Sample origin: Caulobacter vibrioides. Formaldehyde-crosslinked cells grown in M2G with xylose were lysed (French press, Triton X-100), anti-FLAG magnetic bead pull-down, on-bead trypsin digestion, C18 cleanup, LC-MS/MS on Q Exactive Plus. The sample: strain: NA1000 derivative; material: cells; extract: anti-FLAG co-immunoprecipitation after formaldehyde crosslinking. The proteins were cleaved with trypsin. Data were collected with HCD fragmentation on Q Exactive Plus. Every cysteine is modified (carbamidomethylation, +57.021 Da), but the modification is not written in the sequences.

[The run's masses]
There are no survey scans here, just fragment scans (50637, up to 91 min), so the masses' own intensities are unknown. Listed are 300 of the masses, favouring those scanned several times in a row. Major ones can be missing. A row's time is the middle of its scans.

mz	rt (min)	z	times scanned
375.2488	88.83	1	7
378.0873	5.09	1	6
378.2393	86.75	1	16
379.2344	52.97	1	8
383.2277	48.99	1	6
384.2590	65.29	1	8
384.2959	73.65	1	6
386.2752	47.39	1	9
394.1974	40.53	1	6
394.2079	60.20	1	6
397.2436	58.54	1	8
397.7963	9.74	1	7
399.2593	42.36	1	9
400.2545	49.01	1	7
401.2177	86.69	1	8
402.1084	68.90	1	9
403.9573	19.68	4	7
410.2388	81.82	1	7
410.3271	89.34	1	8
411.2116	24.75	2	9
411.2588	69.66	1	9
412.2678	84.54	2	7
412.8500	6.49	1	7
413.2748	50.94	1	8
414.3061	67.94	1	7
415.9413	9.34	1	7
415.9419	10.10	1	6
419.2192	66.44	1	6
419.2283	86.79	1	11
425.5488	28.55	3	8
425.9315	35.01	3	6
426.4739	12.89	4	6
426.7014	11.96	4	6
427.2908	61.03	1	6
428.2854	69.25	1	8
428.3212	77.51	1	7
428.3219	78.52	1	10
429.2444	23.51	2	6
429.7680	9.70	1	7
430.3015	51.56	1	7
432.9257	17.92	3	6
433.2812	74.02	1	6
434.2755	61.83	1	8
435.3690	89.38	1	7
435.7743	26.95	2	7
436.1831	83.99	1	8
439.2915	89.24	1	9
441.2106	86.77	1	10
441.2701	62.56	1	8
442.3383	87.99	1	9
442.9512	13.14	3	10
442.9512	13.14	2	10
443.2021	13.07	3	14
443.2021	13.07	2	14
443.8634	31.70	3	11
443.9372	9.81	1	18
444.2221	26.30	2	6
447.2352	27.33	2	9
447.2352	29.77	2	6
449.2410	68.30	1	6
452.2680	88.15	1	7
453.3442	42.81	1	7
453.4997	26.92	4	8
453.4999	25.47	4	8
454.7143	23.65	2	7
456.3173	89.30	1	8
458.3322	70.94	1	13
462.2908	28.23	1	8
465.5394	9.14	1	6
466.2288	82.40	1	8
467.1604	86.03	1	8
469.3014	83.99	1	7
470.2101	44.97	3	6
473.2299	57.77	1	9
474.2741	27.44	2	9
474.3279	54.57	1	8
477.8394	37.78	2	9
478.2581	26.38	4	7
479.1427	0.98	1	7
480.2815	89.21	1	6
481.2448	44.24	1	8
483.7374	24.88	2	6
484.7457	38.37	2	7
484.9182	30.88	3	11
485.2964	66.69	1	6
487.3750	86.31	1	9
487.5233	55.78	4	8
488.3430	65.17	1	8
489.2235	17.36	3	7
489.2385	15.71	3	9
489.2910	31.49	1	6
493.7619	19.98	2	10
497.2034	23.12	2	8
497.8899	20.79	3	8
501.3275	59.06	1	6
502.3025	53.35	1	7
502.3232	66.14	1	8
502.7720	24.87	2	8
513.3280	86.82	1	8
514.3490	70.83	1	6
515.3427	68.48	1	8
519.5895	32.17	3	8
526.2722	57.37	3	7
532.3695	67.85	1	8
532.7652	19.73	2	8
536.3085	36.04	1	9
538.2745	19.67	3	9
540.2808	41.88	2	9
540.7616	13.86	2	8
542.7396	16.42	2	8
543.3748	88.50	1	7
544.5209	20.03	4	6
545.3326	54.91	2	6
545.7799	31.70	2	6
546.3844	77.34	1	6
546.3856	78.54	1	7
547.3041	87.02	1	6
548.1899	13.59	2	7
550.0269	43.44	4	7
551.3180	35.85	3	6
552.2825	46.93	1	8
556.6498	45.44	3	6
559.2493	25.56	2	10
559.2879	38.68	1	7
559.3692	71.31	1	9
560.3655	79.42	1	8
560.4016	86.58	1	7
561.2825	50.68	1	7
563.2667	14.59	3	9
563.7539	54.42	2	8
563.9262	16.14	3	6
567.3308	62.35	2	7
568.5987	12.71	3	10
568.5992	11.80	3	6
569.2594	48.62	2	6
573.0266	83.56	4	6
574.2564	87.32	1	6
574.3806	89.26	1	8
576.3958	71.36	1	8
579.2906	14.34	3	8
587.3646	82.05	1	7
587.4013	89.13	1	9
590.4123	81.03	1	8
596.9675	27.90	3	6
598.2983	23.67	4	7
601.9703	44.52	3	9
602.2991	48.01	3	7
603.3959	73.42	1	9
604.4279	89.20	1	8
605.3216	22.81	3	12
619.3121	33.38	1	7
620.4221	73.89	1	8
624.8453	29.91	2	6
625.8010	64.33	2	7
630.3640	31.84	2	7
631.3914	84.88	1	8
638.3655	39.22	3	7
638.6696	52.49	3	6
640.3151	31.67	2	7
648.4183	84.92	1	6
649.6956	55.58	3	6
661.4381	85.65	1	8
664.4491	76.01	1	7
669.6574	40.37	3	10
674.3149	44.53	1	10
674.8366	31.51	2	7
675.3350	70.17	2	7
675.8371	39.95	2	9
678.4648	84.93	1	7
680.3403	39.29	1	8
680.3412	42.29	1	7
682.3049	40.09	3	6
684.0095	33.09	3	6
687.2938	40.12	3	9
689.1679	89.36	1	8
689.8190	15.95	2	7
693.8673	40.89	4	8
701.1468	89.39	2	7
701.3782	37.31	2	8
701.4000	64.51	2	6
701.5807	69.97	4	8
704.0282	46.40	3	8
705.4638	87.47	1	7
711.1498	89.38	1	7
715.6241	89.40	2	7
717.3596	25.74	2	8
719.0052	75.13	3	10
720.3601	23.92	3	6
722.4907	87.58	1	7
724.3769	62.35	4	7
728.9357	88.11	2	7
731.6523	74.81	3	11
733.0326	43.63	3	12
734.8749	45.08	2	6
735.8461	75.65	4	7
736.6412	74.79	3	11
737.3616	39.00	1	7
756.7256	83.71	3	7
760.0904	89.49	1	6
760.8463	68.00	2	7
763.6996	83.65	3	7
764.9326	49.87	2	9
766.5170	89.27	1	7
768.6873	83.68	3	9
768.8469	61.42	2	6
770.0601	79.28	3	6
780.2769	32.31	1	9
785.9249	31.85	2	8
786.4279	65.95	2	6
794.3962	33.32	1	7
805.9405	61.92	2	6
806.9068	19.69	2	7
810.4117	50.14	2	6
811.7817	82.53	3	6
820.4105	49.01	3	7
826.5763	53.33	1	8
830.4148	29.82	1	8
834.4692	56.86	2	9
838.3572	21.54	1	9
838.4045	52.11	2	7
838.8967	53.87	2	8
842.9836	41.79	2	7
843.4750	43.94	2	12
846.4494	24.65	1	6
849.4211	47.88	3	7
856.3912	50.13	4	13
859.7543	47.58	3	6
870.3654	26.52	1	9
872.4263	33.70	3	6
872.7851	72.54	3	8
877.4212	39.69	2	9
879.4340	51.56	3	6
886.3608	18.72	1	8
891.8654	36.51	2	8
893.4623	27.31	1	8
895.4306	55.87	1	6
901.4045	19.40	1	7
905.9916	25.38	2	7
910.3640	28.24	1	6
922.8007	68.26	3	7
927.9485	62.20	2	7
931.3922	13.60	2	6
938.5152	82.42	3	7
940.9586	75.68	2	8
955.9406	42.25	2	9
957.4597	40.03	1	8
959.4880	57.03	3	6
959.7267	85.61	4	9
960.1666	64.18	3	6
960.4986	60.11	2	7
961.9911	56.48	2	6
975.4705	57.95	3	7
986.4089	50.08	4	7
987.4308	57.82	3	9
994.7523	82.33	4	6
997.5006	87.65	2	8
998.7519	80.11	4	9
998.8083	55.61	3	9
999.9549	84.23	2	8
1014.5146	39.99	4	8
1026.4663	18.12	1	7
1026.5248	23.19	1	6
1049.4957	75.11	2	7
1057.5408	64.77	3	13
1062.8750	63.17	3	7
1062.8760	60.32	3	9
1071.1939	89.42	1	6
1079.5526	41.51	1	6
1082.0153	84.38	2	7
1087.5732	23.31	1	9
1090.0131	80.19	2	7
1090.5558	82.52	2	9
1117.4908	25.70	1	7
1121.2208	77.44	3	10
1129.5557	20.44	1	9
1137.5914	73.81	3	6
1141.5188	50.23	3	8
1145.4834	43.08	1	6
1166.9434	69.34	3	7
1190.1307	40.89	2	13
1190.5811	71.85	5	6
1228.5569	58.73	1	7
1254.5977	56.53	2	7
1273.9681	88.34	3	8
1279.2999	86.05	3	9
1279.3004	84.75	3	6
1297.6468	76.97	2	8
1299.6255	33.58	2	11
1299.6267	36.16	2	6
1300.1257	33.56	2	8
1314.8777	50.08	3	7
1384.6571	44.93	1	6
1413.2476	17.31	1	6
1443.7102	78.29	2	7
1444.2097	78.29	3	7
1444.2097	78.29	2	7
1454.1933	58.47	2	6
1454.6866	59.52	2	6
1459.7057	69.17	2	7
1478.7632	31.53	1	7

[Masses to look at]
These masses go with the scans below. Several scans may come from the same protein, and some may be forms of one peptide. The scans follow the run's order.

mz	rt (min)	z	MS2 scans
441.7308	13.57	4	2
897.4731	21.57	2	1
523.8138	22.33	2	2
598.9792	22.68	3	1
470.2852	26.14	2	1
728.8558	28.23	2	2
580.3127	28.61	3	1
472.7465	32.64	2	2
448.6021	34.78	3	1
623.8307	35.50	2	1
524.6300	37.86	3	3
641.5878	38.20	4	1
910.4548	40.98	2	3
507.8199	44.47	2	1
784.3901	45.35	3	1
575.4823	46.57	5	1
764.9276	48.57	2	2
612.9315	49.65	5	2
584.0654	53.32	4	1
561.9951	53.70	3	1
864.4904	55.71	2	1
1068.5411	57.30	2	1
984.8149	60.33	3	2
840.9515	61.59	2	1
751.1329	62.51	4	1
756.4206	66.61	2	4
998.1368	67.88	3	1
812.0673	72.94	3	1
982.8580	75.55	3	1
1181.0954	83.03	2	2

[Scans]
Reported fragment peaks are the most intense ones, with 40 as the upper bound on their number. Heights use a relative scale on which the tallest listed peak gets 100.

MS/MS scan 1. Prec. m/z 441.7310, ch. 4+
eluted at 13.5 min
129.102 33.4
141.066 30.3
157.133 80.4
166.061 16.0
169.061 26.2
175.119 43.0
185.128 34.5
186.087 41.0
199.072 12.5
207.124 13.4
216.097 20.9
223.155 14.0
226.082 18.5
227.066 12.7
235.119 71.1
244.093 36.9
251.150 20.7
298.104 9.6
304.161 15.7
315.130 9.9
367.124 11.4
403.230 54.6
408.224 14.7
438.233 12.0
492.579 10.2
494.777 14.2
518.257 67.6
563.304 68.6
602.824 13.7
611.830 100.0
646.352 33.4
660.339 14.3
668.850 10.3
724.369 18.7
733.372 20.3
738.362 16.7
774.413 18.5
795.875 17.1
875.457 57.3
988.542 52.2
Leading candidate: LANENPHLTQKDVER (99%)
Source protein: Integration host factor subunit beta (ihfB, B8H6A5)
Labelled peaks:
ion	m/z
y10^2	611.830
a2	157.133
int(PH)	235.119
y9^2	563.304
y4	518.257
y7	875.457
y3	403.230
y8	988.542
y1	175.119
int(AN)	186.087
int(NE)	244.093
b2	185.128
y5	646.352
int(NE-CO)	216.097
int(HL)	251.150
y12^2	733.372
y12-H2O^2	724.369
y6	774.413
int(NE-H2O)	226.082
y2	304.161
y10^3	408.224
y11-NH3^2	660.339
y8^2	494.777
int(HL-CO)	223.155
y10-H2O^2	602.824
int(PH-CO)	207.124
y7^2	438.233
y11^2	668.850
int(ANE)	315.130

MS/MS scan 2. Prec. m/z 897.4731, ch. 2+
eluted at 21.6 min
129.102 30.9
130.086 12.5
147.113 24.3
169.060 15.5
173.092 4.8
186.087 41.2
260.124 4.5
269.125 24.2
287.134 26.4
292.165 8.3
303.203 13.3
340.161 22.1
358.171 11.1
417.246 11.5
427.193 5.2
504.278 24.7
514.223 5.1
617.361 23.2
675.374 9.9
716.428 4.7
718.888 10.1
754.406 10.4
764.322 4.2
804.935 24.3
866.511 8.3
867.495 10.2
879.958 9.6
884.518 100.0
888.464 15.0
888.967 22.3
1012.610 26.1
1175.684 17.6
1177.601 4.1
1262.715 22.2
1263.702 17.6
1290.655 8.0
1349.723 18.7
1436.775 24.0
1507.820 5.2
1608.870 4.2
Leading candidate: GQTASSSYKPAVLSNGVK (99%)
Source protein: Elongation factor P (efp, B8H1A0)
Labelled peaks:
ion	m/z
y9	884.518
b2	186.087
y1-H2O	129.102
b3	287.134
y10	1012.610
y5	504.278
y1	147.113
y16^2	804.935
b3-H2O	269.125
y14	1436.775
y6	617.361
precursor-NH3^2	888.967
y12	1262.715
b4-H2O	340.161
y11	1175.684
b2-NH3	169.060
precursor-H2O^2	888.464
y3	303.203
y1-NH3	130.086
y4	417.246
b4	358.171
y15^2	754.406
y9-NH3	867.495
y14^2	718.888
y13^2	675.374
int(YK)	292.165
y9-H2O	866.511
b13	1290.655
y15	1507.820
b5-H2O	427.193
b6-H2O	514.223
int(TA)	173.092
y7	716.428
int(TAS)	260.124
y16	1608.870
b8-H2O	764.322

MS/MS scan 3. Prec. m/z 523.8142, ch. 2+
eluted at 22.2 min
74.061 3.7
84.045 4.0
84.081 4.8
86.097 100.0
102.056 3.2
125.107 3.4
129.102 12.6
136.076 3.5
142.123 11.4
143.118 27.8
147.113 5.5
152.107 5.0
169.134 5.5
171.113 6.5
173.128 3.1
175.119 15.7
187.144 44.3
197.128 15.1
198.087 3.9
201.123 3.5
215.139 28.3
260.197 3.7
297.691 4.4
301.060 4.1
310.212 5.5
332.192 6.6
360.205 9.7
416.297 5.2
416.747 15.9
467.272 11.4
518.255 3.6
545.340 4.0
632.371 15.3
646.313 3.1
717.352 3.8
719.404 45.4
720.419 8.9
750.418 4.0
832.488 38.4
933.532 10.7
Leading candidate: LTLSSELKR (99%)
Source protein: Soluble lytic murein transglycosylase SdpA (sdpA, A0A0H3C7P1)
Labelled peaks:
ion	m/z
immonium L/I	86.097
y6	719.404
a2	187.144
y7	832.488
b2	215.139
y7^2	416.747
y1	175.119
y5	632.371
b2-H2O	197.128
y8^2	467.272
y8	933.532
y6^2	360.205
b3-H2O	310.212
y3	416.297
immonium K-NH3	84.081
immonium E-H2O	84.045
y4	545.340
immonium T	74.061
int(LS)	201.123
immonium E	102.056
int(LS-CO)	173.128

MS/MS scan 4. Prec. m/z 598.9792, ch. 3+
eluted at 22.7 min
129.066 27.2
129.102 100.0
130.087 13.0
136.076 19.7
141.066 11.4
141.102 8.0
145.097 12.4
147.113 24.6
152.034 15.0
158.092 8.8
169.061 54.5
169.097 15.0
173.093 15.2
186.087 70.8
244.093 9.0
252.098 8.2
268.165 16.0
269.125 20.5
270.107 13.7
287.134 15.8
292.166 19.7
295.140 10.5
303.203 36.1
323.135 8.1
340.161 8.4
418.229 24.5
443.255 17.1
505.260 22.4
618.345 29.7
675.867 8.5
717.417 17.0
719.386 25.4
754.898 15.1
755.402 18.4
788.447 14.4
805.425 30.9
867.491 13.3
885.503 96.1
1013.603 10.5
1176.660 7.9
Against scan 2, the neutral mass is about 0.98 Da heavier. Shared peaks include that scan's b2, b3, y1 and y3. Shifted by that mass: scan 2's y4 to 418.229, y5 to 505.260, y6 to 618.345, y7 to 717.417, y9 to 885.503.
Leading candidate: GQTASSSYKPAVLSN[Deamidated]GVK (99%)
Source protein: Elongation factor P (efp, B8H1A0)
Labelled peaks:
ion	m/z
y1-H2O	129.102
y9	885.503
b2	186.087
b2-NH3	169.061
y3	303.203
y16^2	805.425
y6	618.345
y14^2	719.386
y1	147.113
y4	418.229
y5	505.260
b3-H2O	269.125
immonium Y	136.076
int(YK)	292.166
y15^2 M+1	755.402
y9^2	443.255
y7	717.417
int(PAV)	268.165
b3	287.134
int(TA)	173.093
y15^2	754.898
int(PA)	169.097
y8	788.447
b3-NH3	270.107
y9-H2O	867.491
y1-NH3	130.087
int(TA-CO)	145.097
y10	1013.603
a2	158.092
y13^2	675.867
b4-H2O	340.161
int(PA-CO)	141.102
y11	1176.660

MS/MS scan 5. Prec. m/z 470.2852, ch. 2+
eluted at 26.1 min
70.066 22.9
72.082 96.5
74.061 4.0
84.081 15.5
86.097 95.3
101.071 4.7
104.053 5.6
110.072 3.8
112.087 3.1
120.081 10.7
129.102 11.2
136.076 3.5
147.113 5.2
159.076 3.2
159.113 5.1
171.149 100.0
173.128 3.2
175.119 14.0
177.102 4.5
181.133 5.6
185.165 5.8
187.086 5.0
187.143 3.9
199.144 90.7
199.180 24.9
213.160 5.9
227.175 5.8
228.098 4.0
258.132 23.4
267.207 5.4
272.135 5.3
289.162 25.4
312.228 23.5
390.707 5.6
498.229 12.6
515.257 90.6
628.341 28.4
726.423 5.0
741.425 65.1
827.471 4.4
Leading candidate: VVIIPENR (99%)
Source protein: Putative auto-transporter adhesin head GIN domain-containing protein (CCNA_01303, A0A0H3C707)
Labelled peaks:
ion	m/z
a2	171.149
immonium V	72.082
immonium L/I	86.097
b2	199.144
y4	515.257
y6	741.425
y5	628.341
y2	289.162
int(II-CO)	199.180
b3	312.228
y4^2	258.132
immonium P	70.066
y1	175.119
y4-NH3	498.229
int(VI)	213.160
int(II)	227.175
int(VI-CO)	185.165
b2-H2O	181.133
y2-NH3	272.135
immonium R-NH3	112.087

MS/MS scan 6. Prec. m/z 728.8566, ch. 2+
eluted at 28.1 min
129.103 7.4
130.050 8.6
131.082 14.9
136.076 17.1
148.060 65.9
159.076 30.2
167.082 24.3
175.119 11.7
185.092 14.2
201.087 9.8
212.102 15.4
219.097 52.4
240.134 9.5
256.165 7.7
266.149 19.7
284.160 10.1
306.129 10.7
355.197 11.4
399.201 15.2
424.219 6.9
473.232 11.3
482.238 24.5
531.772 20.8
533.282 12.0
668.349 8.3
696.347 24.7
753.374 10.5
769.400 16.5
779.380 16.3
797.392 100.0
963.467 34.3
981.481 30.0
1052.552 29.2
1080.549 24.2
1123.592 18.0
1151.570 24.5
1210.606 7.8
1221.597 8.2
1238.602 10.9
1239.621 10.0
Leading candidate: RGGYVYTPSVASAE (99%)
Source protein: Soluble lytic murein transglycosylase SdpA (sdpA, A0A0H3C7P1)
Labelled peaks:
ion	m/z
b7	797.392
y1	148.060
y2	219.097
b9-H2O	963.467
int(AS)	159.076
b9	981.481
a10	1052.552
b6	696.347
b9-H2O^2	482.238
int(PS-H2O)	167.082
b10	1080.549
b10-H2O^2	531.772
int(PSV-H2O)	266.149
immonium Y	136.076
a7	769.400
b7-H2O	779.380
b7^2	399.201
int(AS-CO)	131.082
int(PS)	185.092
b5	533.282
int(PSVA)	355.197
b12	1238.602
y3	306.129
int(PSV)	284.160
y2-H2O	201.087
y1-H2O	130.050
a6	668.349
b12-NH3	1221.597

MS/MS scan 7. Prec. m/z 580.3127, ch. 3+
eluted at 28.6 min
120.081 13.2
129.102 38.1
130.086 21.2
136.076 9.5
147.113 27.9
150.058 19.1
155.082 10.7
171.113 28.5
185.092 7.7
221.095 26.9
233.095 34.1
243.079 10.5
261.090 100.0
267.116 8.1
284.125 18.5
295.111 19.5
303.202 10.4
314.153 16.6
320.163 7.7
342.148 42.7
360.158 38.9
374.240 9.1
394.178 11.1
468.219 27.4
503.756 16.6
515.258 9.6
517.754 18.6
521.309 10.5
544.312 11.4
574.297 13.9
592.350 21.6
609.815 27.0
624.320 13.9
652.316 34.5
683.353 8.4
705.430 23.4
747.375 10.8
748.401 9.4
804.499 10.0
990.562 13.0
Leading candidate: DKDRHPGEVLAFAGVK (99%)
Source protein: Methyltransferase (CCNA_01415, A0A0H3C813)
Labelled peaks:
ion	m/z
y1-H2O	129.102
b5	652.316
y1	147.113
b8^2	468.219
b11^2	609.815
y7	705.430
y6	592.350
y1-NH3	130.086
b9^2	517.754
int(PGE)	284.125
a5	624.320
b10^2	574.297
immonium F	120.081
y10	990.562
y11^2	544.312
b14^2	747.375
int(PG)	155.082
y5	521.309
y3	303.202
y8	804.499
b4	515.258
y14^2	748.401
y4	374.240
b12^2	683.353

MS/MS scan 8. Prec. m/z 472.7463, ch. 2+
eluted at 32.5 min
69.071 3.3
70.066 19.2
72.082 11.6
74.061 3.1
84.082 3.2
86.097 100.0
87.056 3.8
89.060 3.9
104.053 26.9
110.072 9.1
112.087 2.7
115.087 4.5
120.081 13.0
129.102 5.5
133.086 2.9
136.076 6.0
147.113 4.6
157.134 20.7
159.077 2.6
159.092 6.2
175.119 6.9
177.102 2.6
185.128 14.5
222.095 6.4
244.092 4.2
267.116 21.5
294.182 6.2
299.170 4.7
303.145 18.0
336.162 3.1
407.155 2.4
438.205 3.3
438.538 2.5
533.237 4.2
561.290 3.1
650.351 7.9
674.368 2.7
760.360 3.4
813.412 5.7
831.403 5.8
Leading candidate: IANLTEHF (98%)
Source protein: Small ribosomal subunit protein uS15 (rpsO, B8GWZ1)
Labelled peaks:
ion	m/z
immonium L/I	86.097
a2	157.134
y2	303.145
b2	185.128
immonium F	120.081
immonium H	110.072
y7	831.403
b3	299.170
y4	533.237
immonium N	87.056
y6	760.360
immonium T	74.061

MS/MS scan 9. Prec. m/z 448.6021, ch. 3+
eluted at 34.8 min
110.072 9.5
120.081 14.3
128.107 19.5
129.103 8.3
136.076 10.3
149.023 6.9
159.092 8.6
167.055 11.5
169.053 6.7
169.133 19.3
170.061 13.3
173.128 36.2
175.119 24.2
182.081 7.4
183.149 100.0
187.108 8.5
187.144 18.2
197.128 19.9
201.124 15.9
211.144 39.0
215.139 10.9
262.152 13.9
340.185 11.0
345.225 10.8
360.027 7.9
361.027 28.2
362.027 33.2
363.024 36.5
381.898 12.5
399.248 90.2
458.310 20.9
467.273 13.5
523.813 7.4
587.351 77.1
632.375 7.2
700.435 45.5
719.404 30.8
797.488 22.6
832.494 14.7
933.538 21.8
Against scan 3, the neutral mass is about 297.17 Da heavier. The peaks in common include scan 3's y1, y5, y6, y7, y8 and y8^2.
Leading candidate: VTPLTLSSELKR (99%)
Source protein: Soluble lytic murein transglycosylase SdpA (sdpA, A0A0H3C7P1)
Labelled peaks:
ion	m/z
a2	173.128
y6	719.404
y1	175.119
y8	933.538
b2	201.124
y7	832.494
y8^2	467.273
y10^3	381.898
y9^2	523.813
y5	632.375

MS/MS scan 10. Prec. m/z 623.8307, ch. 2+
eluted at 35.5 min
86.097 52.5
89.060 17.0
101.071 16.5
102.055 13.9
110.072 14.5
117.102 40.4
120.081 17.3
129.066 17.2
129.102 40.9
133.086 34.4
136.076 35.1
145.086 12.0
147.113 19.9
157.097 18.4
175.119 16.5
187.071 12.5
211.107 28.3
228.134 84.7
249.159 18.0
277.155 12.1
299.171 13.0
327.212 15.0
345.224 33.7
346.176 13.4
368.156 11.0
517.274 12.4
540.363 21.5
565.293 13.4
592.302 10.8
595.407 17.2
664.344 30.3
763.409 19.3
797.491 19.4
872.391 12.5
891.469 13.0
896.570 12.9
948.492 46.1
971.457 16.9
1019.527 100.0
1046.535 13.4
Leading candidate: VQAGGAVFGDIGR (99%)
Source protein: Putative auto-transporter adhesin head GIN domain-containing protein (CCNA_01303, A0A0H3C707)
Labelled peaks:
ion	m/z
y11	1019.527
b2	228.134
immonium L/I	86.097
y10	948.492
y3	345.224
y6	664.344
b2-NH3	211.107
y7	763.409
immonium F	120.081
int(AG)	129.066
y1	175.119
immonium Q	101.071
y3-H2O	327.212
y12-H2O^2	565.293
b3	299.171
y9	891.469
y5	517.274

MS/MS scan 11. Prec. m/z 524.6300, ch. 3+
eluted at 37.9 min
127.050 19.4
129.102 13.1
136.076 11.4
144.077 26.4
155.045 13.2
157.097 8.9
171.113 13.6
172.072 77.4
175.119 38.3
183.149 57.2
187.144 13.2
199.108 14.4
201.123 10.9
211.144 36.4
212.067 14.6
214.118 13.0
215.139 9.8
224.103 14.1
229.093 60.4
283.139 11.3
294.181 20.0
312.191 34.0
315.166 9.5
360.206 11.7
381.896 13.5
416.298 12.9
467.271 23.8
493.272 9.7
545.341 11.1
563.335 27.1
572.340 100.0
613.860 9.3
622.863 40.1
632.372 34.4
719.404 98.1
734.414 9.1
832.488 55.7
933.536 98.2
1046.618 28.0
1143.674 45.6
Against scan 9, this peptide measures about 228.08 Da heavier. Recurring here: scan 9's y1, y5, y6, y7, y8 and y8^2.
Leading candidate: NGGVTPLTLSSELKR (99%)
Source protein: Soluble lytic murein transglycosylase SdpA (sdpA, A0A0H3C7P1)
Labelled peaks:
ion	m/z
y10^2	572.340
y8	933.536
y6	719.404
b2	172.072
b3	229.093
int(PL-CO)	183.149
y7	832.488
y10	1143.674
y11^2	622.863
y1	175.119
int(PL)	211.144
y5	632.372
int(TPL)	312.191
y9	1046.618
y10-H2O^2	563.335
a2	144.077
y8^2	467.271
int(TPL-H2O)	294.181
b3-NH3	212.067
int(TP)	199.108
int(TP-CO)	171.113
b2-NH3	155.045
int(LT-CO)	187.144
int(GV-CO)	129.102
int(GGV)	214.118
y3	416.298
y6^2	360.206
y4	545.341
int(VT)	201.123
int(LT)	215.139
int(GGVT)	315.166
y11-H2O^2	613.860
int(GV)	157.097

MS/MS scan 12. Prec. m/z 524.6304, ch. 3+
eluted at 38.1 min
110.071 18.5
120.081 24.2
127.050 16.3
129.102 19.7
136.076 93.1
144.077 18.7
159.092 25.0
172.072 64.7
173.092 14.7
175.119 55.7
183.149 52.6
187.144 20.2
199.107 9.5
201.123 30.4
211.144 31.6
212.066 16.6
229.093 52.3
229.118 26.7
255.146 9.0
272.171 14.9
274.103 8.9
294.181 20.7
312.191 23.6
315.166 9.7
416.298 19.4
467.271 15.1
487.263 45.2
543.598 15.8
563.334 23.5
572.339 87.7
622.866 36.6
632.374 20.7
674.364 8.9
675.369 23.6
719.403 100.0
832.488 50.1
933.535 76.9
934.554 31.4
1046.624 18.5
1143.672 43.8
Same precursor as scan 11 and at about the same time. The peaks in common include that scan's y6, y7, y8, y8^2, y9, y10, y10^2 and y11^2.
Leading candidate: NGGVTPLTLSSELKR (99%)
Source protein: Soluble lytic murein transglycosylase SdpA (sdpA, A0A0H3C7P1)
Labelled peaks:
ion	m/z
y6	719.403
y10^2	572.339
y8	933.535
b2	172.072
y1	175.119
int(PL-CO)	183.149
b3	229.093
y7	832.488
y10	1143.672
y11^2	622.866
int(PL)	211.144
int(VT)	201.123
int(TPL)	312.191
y10-H2O^2	563.334
int(TPL-H2O)	294.181
y5	632.374
y3	416.298
a2	144.077
y9	1046.624
b3-NH3	212.066
y8^2	467.271
int(GGVT)	315.166
int(TP)	199.107

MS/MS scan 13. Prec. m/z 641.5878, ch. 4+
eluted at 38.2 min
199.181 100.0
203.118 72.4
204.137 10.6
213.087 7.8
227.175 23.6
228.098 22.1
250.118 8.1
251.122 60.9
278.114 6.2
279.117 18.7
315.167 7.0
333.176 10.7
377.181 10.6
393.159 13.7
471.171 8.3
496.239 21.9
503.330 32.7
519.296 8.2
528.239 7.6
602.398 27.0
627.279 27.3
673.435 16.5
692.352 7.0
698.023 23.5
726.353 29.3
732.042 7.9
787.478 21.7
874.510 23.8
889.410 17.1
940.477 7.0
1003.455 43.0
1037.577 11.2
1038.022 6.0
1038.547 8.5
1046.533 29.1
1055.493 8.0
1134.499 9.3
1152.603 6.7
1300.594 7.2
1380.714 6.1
Leading candidate: LIGSTPDEEKLDLDYSNAVTVKR (99%)
Source protein: DEAD-box ATP-dependent RNA helicase RhpA (rhlB, A0A0H3C8I9)
Labelled peaks:
ion	m/z
a2	199.181
y4	503.330
y18^2	1046.533
y5	602.398
y8	874.510
b2	227.175
y18^3	698.023
y7	787.478
y6	673.435
y9	1037.577
int(PDEE)	471.171
int(PD)	213.087
y10	1152.603
y12	1380.714
y18-NH3^2	1038.022
Another precursor seems to contribute: FMNYVMYEGK (2+), giving b2 279.117, y3 333.176, b3 393.159, y4 496.239, y5 627.279, y6 726.353, y7 889.410, y8 1003.455, y9 1134.499

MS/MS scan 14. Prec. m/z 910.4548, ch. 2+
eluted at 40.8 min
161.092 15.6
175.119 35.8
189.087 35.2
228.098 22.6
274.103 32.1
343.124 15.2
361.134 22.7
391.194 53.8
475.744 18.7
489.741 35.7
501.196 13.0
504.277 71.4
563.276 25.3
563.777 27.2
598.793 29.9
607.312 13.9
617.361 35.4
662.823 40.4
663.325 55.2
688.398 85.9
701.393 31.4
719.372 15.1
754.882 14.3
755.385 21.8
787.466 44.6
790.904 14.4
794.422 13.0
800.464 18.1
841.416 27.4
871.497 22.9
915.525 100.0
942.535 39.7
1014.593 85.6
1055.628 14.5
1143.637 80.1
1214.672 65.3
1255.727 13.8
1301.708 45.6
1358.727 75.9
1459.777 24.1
Leading candidate: STGDTGSAEVQVAILSER (99%)
Source protein: Small ribosomal subunit protein uS15 (rpsO, B8GWZ1)
Labelled peaks:
ion	m/z
y8	915.525
y6	688.398
y9	1014.593
y10	1143.637
y13	1358.727
y4	504.277
y11	1214.672
y3	391.194
y12	1301.708
y7	787.466
y1	175.119
y5	617.361
b2	189.087
int(TGD)	274.103
y14	1459.777
b4	361.134
b3-H2O	228.098
a2	161.092
b4-H2O	343.124
b6-H2O	501.196

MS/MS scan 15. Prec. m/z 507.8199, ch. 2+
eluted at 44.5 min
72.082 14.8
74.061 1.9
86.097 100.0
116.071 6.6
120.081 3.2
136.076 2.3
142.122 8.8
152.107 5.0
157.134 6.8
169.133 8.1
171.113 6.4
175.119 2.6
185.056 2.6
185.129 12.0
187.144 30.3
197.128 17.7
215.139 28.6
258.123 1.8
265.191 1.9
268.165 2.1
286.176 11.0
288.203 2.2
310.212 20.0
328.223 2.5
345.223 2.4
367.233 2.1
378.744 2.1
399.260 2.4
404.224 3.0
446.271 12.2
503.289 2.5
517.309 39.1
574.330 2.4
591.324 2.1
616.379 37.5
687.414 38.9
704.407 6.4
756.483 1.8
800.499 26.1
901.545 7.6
Leading candidate: LTLAVATGRL (99%)
Source protein: Phytoene/squalene synthase family protein (CCNA_02066, A0A0H3CB12)
Labelled peaks:
ion	m/z
immonium L/I	86.097
y5	517.309
y7	687.414
y6	616.379
a2	187.144
b2	215.139
y8	800.499
b3-H2O	310.212
b2-H2O	197.128
immonium V	72.082
y4	446.271
int(LA)	185.129
int(TLA)	286.176
y9	901.545
int(LA-CO)	157.134
int(AV)	171.113
b3	328.223
y3	345.223
b4	399.260
y2	288.203
int(TLA-H2O)	268.165
immonium T	74.061

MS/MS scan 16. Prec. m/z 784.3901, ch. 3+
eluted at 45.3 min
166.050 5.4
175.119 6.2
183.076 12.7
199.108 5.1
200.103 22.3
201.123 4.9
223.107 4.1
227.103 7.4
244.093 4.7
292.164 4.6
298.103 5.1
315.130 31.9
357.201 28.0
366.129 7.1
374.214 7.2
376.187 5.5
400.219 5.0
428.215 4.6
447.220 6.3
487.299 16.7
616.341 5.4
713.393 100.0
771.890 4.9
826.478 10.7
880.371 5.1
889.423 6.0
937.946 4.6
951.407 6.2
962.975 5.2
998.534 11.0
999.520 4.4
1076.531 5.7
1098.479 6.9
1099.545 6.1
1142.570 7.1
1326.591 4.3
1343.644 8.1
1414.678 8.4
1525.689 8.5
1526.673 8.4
Leading candidate: AQDLFAYKADETGDIPEIAQR (99%)
Source protein: Bacterial ceramide synthase (bcerS, A0A0H3C8X0)
Labelled peaks:
ion	m/z
y6	713.393
b3	315.130
y6^2	357.201
b2	200.103
y4	487.299
b2-NH3	183.076
y9	998.534
y7	826.478
b14	1525.689
y13	1414.678
y12	1343.644
int(PE)	227.103
y3	374.214
int(DLFA)	447.220
y1	175.119
y19^2	1076.531
int(DLF)	376.187
y5	616.341
int(PE-CO)	199.108
b3-NH3	298.103
a4	400.219
y14^2	771.890
int(QD)	244.093
b4	428.215
int(YK)	292.164

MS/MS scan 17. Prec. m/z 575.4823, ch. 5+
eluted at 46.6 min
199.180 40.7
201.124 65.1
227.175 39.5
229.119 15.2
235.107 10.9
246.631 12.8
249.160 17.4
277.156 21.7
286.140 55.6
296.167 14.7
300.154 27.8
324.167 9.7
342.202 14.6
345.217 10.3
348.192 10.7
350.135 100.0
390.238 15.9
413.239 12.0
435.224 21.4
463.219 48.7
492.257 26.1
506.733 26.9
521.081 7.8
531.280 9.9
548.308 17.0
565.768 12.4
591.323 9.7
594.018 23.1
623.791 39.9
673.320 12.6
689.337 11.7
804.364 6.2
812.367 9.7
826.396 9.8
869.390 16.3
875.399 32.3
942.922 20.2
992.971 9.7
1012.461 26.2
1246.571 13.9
Leading candidate: GLDIPAVSHVFNYDVPHHADDYVHR (90%)
Source protein: DEAD-box ATP-dependent RNA helicase RhpA (rhlB, A0A0H3C8I9)
Labelled peaks:
ion	m/z
b3	286.140
y10^2	623.791
y7	875.399
y8^2	506.733
y8	1012.461
int(PAVSH)	492.257
y15^2	942.922
y14^2	869.390
int(LDI)	342.202
y10	1246.571
y11^2	673.320
y5	689.337
y13^2	812.367
int(PAVSHV)	591.323
int(VSH)	324.167
y6	804.364

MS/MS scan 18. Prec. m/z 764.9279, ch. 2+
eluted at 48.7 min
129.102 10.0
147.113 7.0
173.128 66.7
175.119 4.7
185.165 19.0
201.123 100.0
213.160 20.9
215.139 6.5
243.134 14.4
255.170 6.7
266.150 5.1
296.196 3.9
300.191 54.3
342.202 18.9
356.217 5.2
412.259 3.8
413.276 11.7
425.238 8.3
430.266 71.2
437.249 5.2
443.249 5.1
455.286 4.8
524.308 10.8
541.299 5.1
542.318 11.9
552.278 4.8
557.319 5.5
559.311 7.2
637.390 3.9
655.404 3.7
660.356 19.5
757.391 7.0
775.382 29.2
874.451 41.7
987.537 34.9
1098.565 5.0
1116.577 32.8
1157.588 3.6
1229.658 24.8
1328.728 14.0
Leading candidate: TVVLEIVDTEPSVK (99%)
Source protein: Elongation factor P (efp, B8H1A0)
Labelled peaks:
ion	m/z
b2	201.123
y4	430.266
a2	173.128
b3	300.191
y8	874.451
y9	987.537
y10	1116.577
y7	775.382
y11	1229.658
int(VL)	213.160
y6	660.356
int(VL-CO)	185.165
int(VLE)	342.202
int(LE)	243.134
y12	1328.728
b5	542.318
b4	413.276
b5-H2O	524.308
y1-H2O	129.102
y5	559.311
y1	147.113
int(LE-CO)	215.139
int(LEI)	356.217
y5-H2O	541.299
y10-H2O	1098.565
int(VLEI)	455.286
b6-H2O	637.390
y4-H2O	412.259
b6	655.404

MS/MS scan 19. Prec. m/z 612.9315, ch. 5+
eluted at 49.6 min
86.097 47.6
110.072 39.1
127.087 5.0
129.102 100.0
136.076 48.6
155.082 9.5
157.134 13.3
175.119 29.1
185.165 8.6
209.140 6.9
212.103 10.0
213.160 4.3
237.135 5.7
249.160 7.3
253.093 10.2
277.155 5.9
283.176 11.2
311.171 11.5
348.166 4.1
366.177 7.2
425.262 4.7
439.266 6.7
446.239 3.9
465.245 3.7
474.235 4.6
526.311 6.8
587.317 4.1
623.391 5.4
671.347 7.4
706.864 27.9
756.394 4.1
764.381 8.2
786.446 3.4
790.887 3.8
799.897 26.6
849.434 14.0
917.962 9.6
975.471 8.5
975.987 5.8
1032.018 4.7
Leading candidate: ALKPGGVYLVLDHVADAGSGLRDTETLHR (99%)
Source protein: Methyltransferase (CCNA_01415, A0A0H3C813)
Labelled peaks:
ion	m/z
immonium Y	136.076
immonium L/I	86.097
immonium H	110.072
y1	175.119
y13^2	706.864
y15^2	799.897
y16^2	849.434
a2	157.134
int(PGGV)	311.171
int(KPG)	283.176
int(DH)	253.093
int(PGG)	212.103
y17^2	917.962
int(PG)	155.082
int(LV-CO)	185.165
y18^2	975.471
y14^2	764.381
y12^2	671.347
int(YL-CO)	249.160
int(LDH)	366.177
int(HV-CO)	209.140
y4	526.311
int(YL)	277.155
int(HV)	237.135
b7	623.391
int(PG-CO)	127.087
y19^2	1032.018
y3	425.262
int(PGGVY)	474.235
int(LV)	213.160
int(PGGVYL)	587.317
y6	756.394
y15-H2O^2	790.887
int(VLDH)	465.245
b8	786.446

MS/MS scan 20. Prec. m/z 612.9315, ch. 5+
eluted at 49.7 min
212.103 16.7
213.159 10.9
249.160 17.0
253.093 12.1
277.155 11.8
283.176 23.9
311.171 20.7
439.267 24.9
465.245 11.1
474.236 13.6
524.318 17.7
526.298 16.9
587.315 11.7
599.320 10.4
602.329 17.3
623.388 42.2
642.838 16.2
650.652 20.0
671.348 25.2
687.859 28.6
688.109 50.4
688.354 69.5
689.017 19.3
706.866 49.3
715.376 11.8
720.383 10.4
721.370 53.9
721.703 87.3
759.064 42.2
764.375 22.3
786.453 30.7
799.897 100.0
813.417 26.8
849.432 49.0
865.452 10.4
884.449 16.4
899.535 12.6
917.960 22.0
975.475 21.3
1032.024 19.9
The same precursor as scan 19 and at about the same time. The peaks in common include that scan's y12^2, y13^2, y14^2, y15^2, y16^2, y17^2, y18^2 and y19^2.
Leading candidate: ALKPGGVYLVLDHVADAGSGLRDTETLHR (99%)
Source protein: Methyltransferase (CCNA_01415, A0A0H3C813)
Labelled peaks:
ion	m/z
y15^2	799.897
y20^3 M+1	721.703
y19^3	688.354
y20^3	721.370
y13^2	706.866
y16^2	849.432
y21^3	759.064
b7	623.388
b8	786.453
y22^3	813.417
y12^2	671.348
int(KPG)	283.176
y14^2	764.375
y17^2	917.960
y18^2	975.475
int(PGGV)	311.171
y18^3	650.652
y19^2	1032.024
b6	524.318
int(YL-CO)	249.160
int(PGG)	212.103
y25^3	884.449
y11^2	642.838
int(PGGVY)	474.236
b9	899.535
int(DH)	253.093
int(YL)	277.155
int(PGGVYL)	587.315
int(VLDH)	465.245
int(LV)	213.159
y10^2	599.320
y24^3	865.452

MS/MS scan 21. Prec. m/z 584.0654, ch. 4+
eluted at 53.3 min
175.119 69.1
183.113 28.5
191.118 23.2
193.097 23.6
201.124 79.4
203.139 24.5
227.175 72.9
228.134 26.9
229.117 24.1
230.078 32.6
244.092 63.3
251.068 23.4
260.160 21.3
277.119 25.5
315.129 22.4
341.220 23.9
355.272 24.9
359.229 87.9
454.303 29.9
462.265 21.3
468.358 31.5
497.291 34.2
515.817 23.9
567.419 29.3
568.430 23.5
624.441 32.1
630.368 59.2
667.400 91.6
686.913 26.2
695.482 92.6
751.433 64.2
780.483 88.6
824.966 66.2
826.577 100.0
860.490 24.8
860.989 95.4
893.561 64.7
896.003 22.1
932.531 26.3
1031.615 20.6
Leading candidate: IDNEAAAFELTQHLIGLGHKR (99%)
Source protein: Transcriptional regulator xylR (xylR, A0A0H3CCI6)
Labelled peaks:
ion	m/z
y6	667.400
y7	780.483
a2	201.124
int(LI)	227.175
y1	175.119
y14^2	824.966
y8	893.561
y13^2	751.433
int(NE)	244.092
y11^2	630.368
y4	497.291
int(DN)	230.078
int(GLG)	228.134
y12^2	686.913
int(FE)	277.119
y15^2	860.490
b2	229.117
int(IGLG)	341.220
y9^2	515.817
int(NEA)	315.129
y16^2	896.003

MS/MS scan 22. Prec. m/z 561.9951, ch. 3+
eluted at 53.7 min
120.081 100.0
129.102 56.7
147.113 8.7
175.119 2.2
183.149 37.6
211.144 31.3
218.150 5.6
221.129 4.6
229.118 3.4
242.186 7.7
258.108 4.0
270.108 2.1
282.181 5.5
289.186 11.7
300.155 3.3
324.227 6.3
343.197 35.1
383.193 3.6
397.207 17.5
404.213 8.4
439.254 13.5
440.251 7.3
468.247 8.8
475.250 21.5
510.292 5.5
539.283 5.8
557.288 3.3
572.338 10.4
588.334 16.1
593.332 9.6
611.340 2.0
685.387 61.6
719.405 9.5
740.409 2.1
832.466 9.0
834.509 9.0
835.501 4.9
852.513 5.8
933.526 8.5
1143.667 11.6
Leading candidate: LKPIIDATFPLADAAK (99%)
Source protein: NAD(P)H quinone oxidoreductase, PIG3 family (CCNA_03402, A0A0H3CBI0)
Labelled peaks:
ion	m/z
immonium F	120.081
y7	685.387
y1-H2O	129.102
int(PI-CO)	183.149
y7^2	343.197
int(PI)	211.144
y5	475.250
int(PLAD)	397.207
y6	588.334
int(PIID)	439.254
y3	289.186
b8-H2O	834.509
int(PLADA)	468.247
y1	147.113
y4	404.213
b2	242.186
int(PII)	324.227
int(PLADAA)	539.283
b8	852.513
y2	218.150
int(PLA)	282.181
int(PIIDA)	510.292
int(ADA)	258.108
int(ID)	229.118
int(IDA)	300.155
int(PIIDAT)	611.340

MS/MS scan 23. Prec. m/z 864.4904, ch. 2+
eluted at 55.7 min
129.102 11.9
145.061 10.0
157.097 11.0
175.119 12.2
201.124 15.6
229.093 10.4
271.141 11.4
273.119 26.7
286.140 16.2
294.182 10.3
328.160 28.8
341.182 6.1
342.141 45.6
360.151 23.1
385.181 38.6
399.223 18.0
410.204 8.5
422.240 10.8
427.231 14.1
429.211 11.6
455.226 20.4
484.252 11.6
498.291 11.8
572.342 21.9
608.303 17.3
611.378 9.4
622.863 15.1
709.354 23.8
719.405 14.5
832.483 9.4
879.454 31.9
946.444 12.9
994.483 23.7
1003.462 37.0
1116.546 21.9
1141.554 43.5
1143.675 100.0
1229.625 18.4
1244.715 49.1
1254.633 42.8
Compared with scan 12, this peptide measures about 156.10 Da heavier. Shared peaks include scan 12's y1, y6, y7, y10, y10^2 and y11^2. Moved by the same mass: scan 12's b2 to 328.160 (b3 here), b3 to 385.181 (b4 here).
Leading candidate: [Carbamyl]-LNGGVTPLTLSSELKR (90%)
Source protein: Soluble lytic murein transglycosylase SdpA (sdpA, A0A0H3C7P1)
Labelled peaks:
ion	m/z
y10	1143.675
y11	1244.715
b4	385.181
b9-NH3	879.454
b3	328.160
y10^2	572.342
int(VT)	201.124
y11^2	622.863
y6	719.405
y1	175.119
a1	129.102
b5	484.252
b2	271.141
b1	157.097
int(NGG)	229.093
y7	832.483

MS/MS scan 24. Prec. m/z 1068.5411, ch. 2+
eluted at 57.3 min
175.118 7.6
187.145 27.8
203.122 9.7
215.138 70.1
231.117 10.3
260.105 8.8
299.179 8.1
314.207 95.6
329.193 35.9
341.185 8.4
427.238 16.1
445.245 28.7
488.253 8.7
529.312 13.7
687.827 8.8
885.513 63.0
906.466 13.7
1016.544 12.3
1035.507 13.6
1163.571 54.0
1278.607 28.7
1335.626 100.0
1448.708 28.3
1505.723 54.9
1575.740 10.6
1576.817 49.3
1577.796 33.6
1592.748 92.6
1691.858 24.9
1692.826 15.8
Leading candidate: TLVMVSGLGDGAETFETVGPR (99%)
Source protein: Esterase lipase Family protein (CCNA_00223, A0A0H3C5F0)
Labelled peaks:
ion	m/z
y13	1335.626
b3	314.207
y16	1592.748
b2	215.138
y15	1505.723
y11	1163.571
y3	329.193
b4	445.245
y12	1278.607
y14	1448.708
a2	187.145
b4-H2O	427.238
y5	529.312
y8	906.466
y9	1035.507
y16-NH3	1575.740
int(VM)	231.117
int(VM-CO)	203.122
y1	175.118

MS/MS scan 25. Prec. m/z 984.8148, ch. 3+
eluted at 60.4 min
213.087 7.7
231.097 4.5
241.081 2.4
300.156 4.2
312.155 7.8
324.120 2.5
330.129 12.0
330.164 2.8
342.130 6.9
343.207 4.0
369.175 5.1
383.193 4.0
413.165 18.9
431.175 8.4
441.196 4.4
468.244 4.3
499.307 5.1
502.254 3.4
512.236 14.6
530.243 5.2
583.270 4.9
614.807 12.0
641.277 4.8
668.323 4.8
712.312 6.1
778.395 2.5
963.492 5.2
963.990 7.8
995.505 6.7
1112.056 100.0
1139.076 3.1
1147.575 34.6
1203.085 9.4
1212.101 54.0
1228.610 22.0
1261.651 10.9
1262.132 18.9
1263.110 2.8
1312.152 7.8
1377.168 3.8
Leading candidate: AEETVEAPAEAVAEIVDTPAMAEERPAR (90%)
Source protein: DEAD-box ATP-dependent RNA helicase RhpA (rhlB, A0A0H3C8I9)
Labelled peaks:
ion	m/z
y21^2	1112.056
y23^2	1212.101
y22^2	1147.575
y11	1228.610
b4-H2O	413.165
b5-H2O	512.236
b3	330.129
y11^2	614.807
y23-H2O^2	1203.085
b4	431.175
int(ETV-H2O)	312.155
y18^2 M+1	963.990
y25^2	1312.152
int(ET-H2O)	213.087
b7-H2O	712.312
y18^2	963.492
b5	530.243
y4	499.307
int(EAPA)	369.175
b6-H2O	641.277
int(ET)	231.097
int(PAEAV)	468.244
int(VEA)	300.156
y3	343.207
a5	502.254
y22-NH3^2	1139.076
int(ETV)	330.164
y14^2	778.395

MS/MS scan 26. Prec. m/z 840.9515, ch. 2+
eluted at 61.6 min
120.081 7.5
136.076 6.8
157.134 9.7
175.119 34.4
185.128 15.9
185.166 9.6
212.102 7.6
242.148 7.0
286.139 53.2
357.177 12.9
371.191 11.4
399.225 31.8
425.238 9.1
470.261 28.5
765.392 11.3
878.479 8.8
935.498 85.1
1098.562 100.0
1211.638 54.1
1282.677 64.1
Leading candidate: ADVIALYGLNYELAR (99%)
Source protein: Phytoene/squalene synthase family protein (CCNA_02066, A0A0H3CB12)
Labelled peaks:
ion	m/z
y9	1098.562
y8	935.498
y11	1282.677
y10	1211.638
b3	286.139
y1	175.119
b4	399.225
b5	470.261
int(IA)	185.128
y6	765.392
int(IA-CO)	157.134
y7	878.479
immonium Y	136.076

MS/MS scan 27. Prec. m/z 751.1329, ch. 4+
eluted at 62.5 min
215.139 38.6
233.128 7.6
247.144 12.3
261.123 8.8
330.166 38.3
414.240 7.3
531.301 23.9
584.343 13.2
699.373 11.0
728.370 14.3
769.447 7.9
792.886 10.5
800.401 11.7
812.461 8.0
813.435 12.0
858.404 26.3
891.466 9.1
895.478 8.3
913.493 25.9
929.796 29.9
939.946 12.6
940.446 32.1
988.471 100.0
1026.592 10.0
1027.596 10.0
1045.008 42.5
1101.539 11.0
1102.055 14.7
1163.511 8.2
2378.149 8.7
Leading candidate: TLDLGGDKLLPYMELEREDNPALGWR (90%)
Source protein: phosphoenolpyruvate--protein phosphotransferase (ptsP, A0A0H3C823)
Labelled peaks:
ion	m/z
y16^2	988.471
y17^2	1045.008
b2	215.139
b3	330.166
y24^3	929.796
y14^2	858.404
b9	913.493
y4	531.301
y12^2	728.370
y15^2	939.946
y7	813.435
b8	800.401
y18^2	1101.539
y13^2	792.886
b10 M+1	1027.596
b10	1026.592
y23^3	891.466
int(PY)	261.123
b9-H2O	895.478
int(PY-CO)	233.128

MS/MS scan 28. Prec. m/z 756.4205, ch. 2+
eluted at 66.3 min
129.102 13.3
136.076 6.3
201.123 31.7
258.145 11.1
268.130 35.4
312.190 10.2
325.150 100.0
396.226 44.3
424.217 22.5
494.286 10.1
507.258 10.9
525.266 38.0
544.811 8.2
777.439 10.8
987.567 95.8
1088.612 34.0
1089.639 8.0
Leading candidate: LN[Ammonia-loss]GGVTPLTLSSELK (40%) / something unlisted (60%)
Source protein: Soluble lytic murein transglycosylase SdpA (sdpA, A0A0H3C7P1), if the peptide is right
Labelled peaks:
ion	m/z
b4	325.150
y9	987.567
a5	396.226
b6	525.266
b3	268.130
y10	1088.612
int(VT)	201.123
b5	424.217
y1-H2O	129.102
int(GVT)	258.145
b6-H2O	507.258
y7	777.439
int(TPL)	312.190
y9^2	494.286
y10^2	544.811

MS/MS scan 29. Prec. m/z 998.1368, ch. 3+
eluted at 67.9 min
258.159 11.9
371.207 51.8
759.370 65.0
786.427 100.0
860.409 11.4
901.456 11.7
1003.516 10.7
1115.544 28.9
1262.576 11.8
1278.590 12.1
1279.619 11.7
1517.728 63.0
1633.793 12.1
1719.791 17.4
Leading candidate: LAWVEEEMTAISDPAAYDVDPEKAWR (90%)
Source protein: Ribonuclease D (rnd, A0A0H3CAA2)
Labelled peaks:
ion	m/z
y6	786.427
y13^2	759.370
y13	1517.728
b3	371.207
y9	1115.544
y15	1719.791
y10	1278.590
y7	901.456
y15^2	860.409

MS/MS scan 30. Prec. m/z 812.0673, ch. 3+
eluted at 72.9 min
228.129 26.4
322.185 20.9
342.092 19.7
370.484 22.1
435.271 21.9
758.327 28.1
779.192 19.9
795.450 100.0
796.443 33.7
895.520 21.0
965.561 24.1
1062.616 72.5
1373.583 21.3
Leading candidate: LDGHFGMIAAEDDPAVFNVLFR (90%)
Source protein: Bacterial ceramide synthase (bcerS, A0A0H3C8X0)
Labelled peaks:
ion	m/z
y6	795.450
y9	1062.616
b7	758.327
y8	965.561
y3	435.271
y2	322.185

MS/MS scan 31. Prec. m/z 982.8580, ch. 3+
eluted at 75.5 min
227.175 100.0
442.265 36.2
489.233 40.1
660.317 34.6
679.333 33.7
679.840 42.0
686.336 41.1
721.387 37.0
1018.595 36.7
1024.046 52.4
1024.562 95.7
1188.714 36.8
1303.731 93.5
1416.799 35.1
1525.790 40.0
Leading candidate: LIEAGTDEAPLYDAAIDGLLAIHAAPTPK (90%)
Source protein: N-acetylmuramate/N-acetylglucosamine kinase (amgK, Q9A2M2)
Labelled peaks:
ion	m/z
b2	227.175
y13	1303.731
y20^2	1024.046
int(PLYD)	489.233
y7	721.387
y12	1188.714
y10	1018.595
y4	442.265
y14	1416.799

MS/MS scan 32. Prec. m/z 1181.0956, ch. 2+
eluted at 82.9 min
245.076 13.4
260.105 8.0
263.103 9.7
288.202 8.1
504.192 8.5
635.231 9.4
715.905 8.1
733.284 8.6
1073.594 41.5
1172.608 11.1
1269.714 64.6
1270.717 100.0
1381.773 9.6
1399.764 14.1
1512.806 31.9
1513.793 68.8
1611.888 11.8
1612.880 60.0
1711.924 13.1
Leading candidate: QMFDEVVNEPVPDEFLAILR (90%)
Source protein: Anti-sigma factor NepR (nepR, A0A0H3CFC9)
Labelled peaks:
ion	m/z
y11 M+1	1270.717
y11	1269.714
y9	1073.594
y13	1512.806
b6-NH3	733.284
b4-H2O	504.192
y2	288.202
b2	260.105

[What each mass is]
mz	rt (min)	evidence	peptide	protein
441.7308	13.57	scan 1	LANENPHLTQKDVER	ihfB
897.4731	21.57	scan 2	GQTASSSYKPAVLSNGVK	efp
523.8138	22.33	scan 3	LTLSSELKR	sdpA
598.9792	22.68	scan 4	GQTASSSYKPAVLSN[Deamidated]GVK	efp
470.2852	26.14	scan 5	VVIIPENR	Putative auto-transporter adhesin head GIN domain-containing protein (A0A0H3C707)
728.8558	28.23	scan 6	RGGYVYTPSVASAE	sdpA
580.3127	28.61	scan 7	DKDRHPGEVLAFAGVK	Methyltransferase (A0A0H3C813)
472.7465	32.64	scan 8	IANLTEHF	rpsO
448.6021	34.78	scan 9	VTPLTLSSELKR	sdpA
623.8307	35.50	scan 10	VQAGGAVFGDIGR	Putative auto-transporter adhesin head GIN domain-containing protein (A0A0H3C707)
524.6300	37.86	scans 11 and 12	NGGVTPLTLSSELKR	sdpA
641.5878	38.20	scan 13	LIGSTPDEEKLDLDYSNAVTVKR	rhlB
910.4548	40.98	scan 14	STGDTGSAEVQVAILSER	rpsO
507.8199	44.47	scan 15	LTLAVATGRL	Phytoene/squalene synthase family protein (A0A0H3CB12)
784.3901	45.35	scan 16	AQDLFAYKADETGDIPEIAQR	bcerS
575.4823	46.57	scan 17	GLDIPAVSHVFNYDVPHHADDYVHR	rhlB
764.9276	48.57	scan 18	TVVLEIVDTEPSVK	efp
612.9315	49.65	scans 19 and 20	ALKPGGVYLVLDHVADAGSGLRDTETLHR	Methyltransferase (A0A0H3C813)
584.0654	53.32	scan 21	IDNEAAAFELTQHLIGLGHKR	xylR
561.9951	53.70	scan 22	LKPIIDATFPLADAAK	NAD(P)H quinone oxidoreductase, PIG3 family (A0A0H3CBI0)
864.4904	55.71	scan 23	[Carbamyl]-LNGGVTPLTLSSELKR	sdpA
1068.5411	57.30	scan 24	TLVMVSGLGDGAETFETVGPR	Esterase lipase Family protein (A0A0H3C5F0)
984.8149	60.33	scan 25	AEETVEAPAEAVAEIVDTPAMAEERPAR	rhlB
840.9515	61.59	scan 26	ADVIALYGLNYELAR	Phytoene/squalene synthase family protein (A0A0H3CB12)
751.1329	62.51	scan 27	TLDLGGDKLLPYMELEREDNPALGWR	ptsP
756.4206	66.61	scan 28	LN[Ammonia-loss]GGVTPLTLSSELK (only a guess)	sdpA, if the peptide is right
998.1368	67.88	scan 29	LAWVEEEMTAISDPAAYDVDPEKAWR	rnd
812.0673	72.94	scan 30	LDGHFGMIAAEDDPAVFNVLFR	bcerS
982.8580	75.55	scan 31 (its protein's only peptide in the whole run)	LIEAGTDEAPLYDAAIDGLLAIHAAPTPK	amgK (rests on one peptide)
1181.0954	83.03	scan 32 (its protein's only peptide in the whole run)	QMFDEVVNEPVPDEFLAILR	nepR (rests on one peptide)

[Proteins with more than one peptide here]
- Scans 2, 4 and 18: 2 peptides of Elongation factor P (efp, B8H1A0). These scans cover residues 129-160 of its 188 residues.
- Scans 3, 6, 9, 11, 12 and 23: 5 peptides of Soluble lytic murein transglycosylase SdpA (sdpA, A0A0H3C7P1). These scans cover residues 665-693 of its 699 residues. Scan 28 may belong here too.
- Scans 5 and 10: 2 peptides of Putative auto-transporter adhesin head GIN domain-containing protein (CCNA_01303, A0A0H3C707). These scans cover residues 35-42 and 116-128 of its 279 residues.
- Scans 7, 19 and 20: 2 peptides of Methyltransferase (CCNA_01415, A0A0H3C813). These scans cover residues 59-74 and 181-209 of its 265 residues.
- Scans 8 and 14: 2 peptides of Small ribosomal subunit protein uS15 (rpsO, B8GWZ1). These scans cover residues 18-43 of its 89 residues.
- Scans 13, 17 and 25: 3 peptides of DEAD-box ATP-dependent RNA helicase RhpA (rhlB, A0A0H3C8I9). These scans cover residues 309-333, 364-386 and 420-447 of its 517 residues.
- Scans 15 and 26: 2 peptides of Phytoene/squalene synthase family protein (CCNA_02066, A0A0H3CB12). These scans cover residues 32-46 and 228-237 of its 237 residues.
- Scans 16 and 30: 2 peptides of Bacterial ceramide synthase (bcerS, A0A0H3C8X0). These scans cover residues 94-115 and 175-195 of its 384 residues.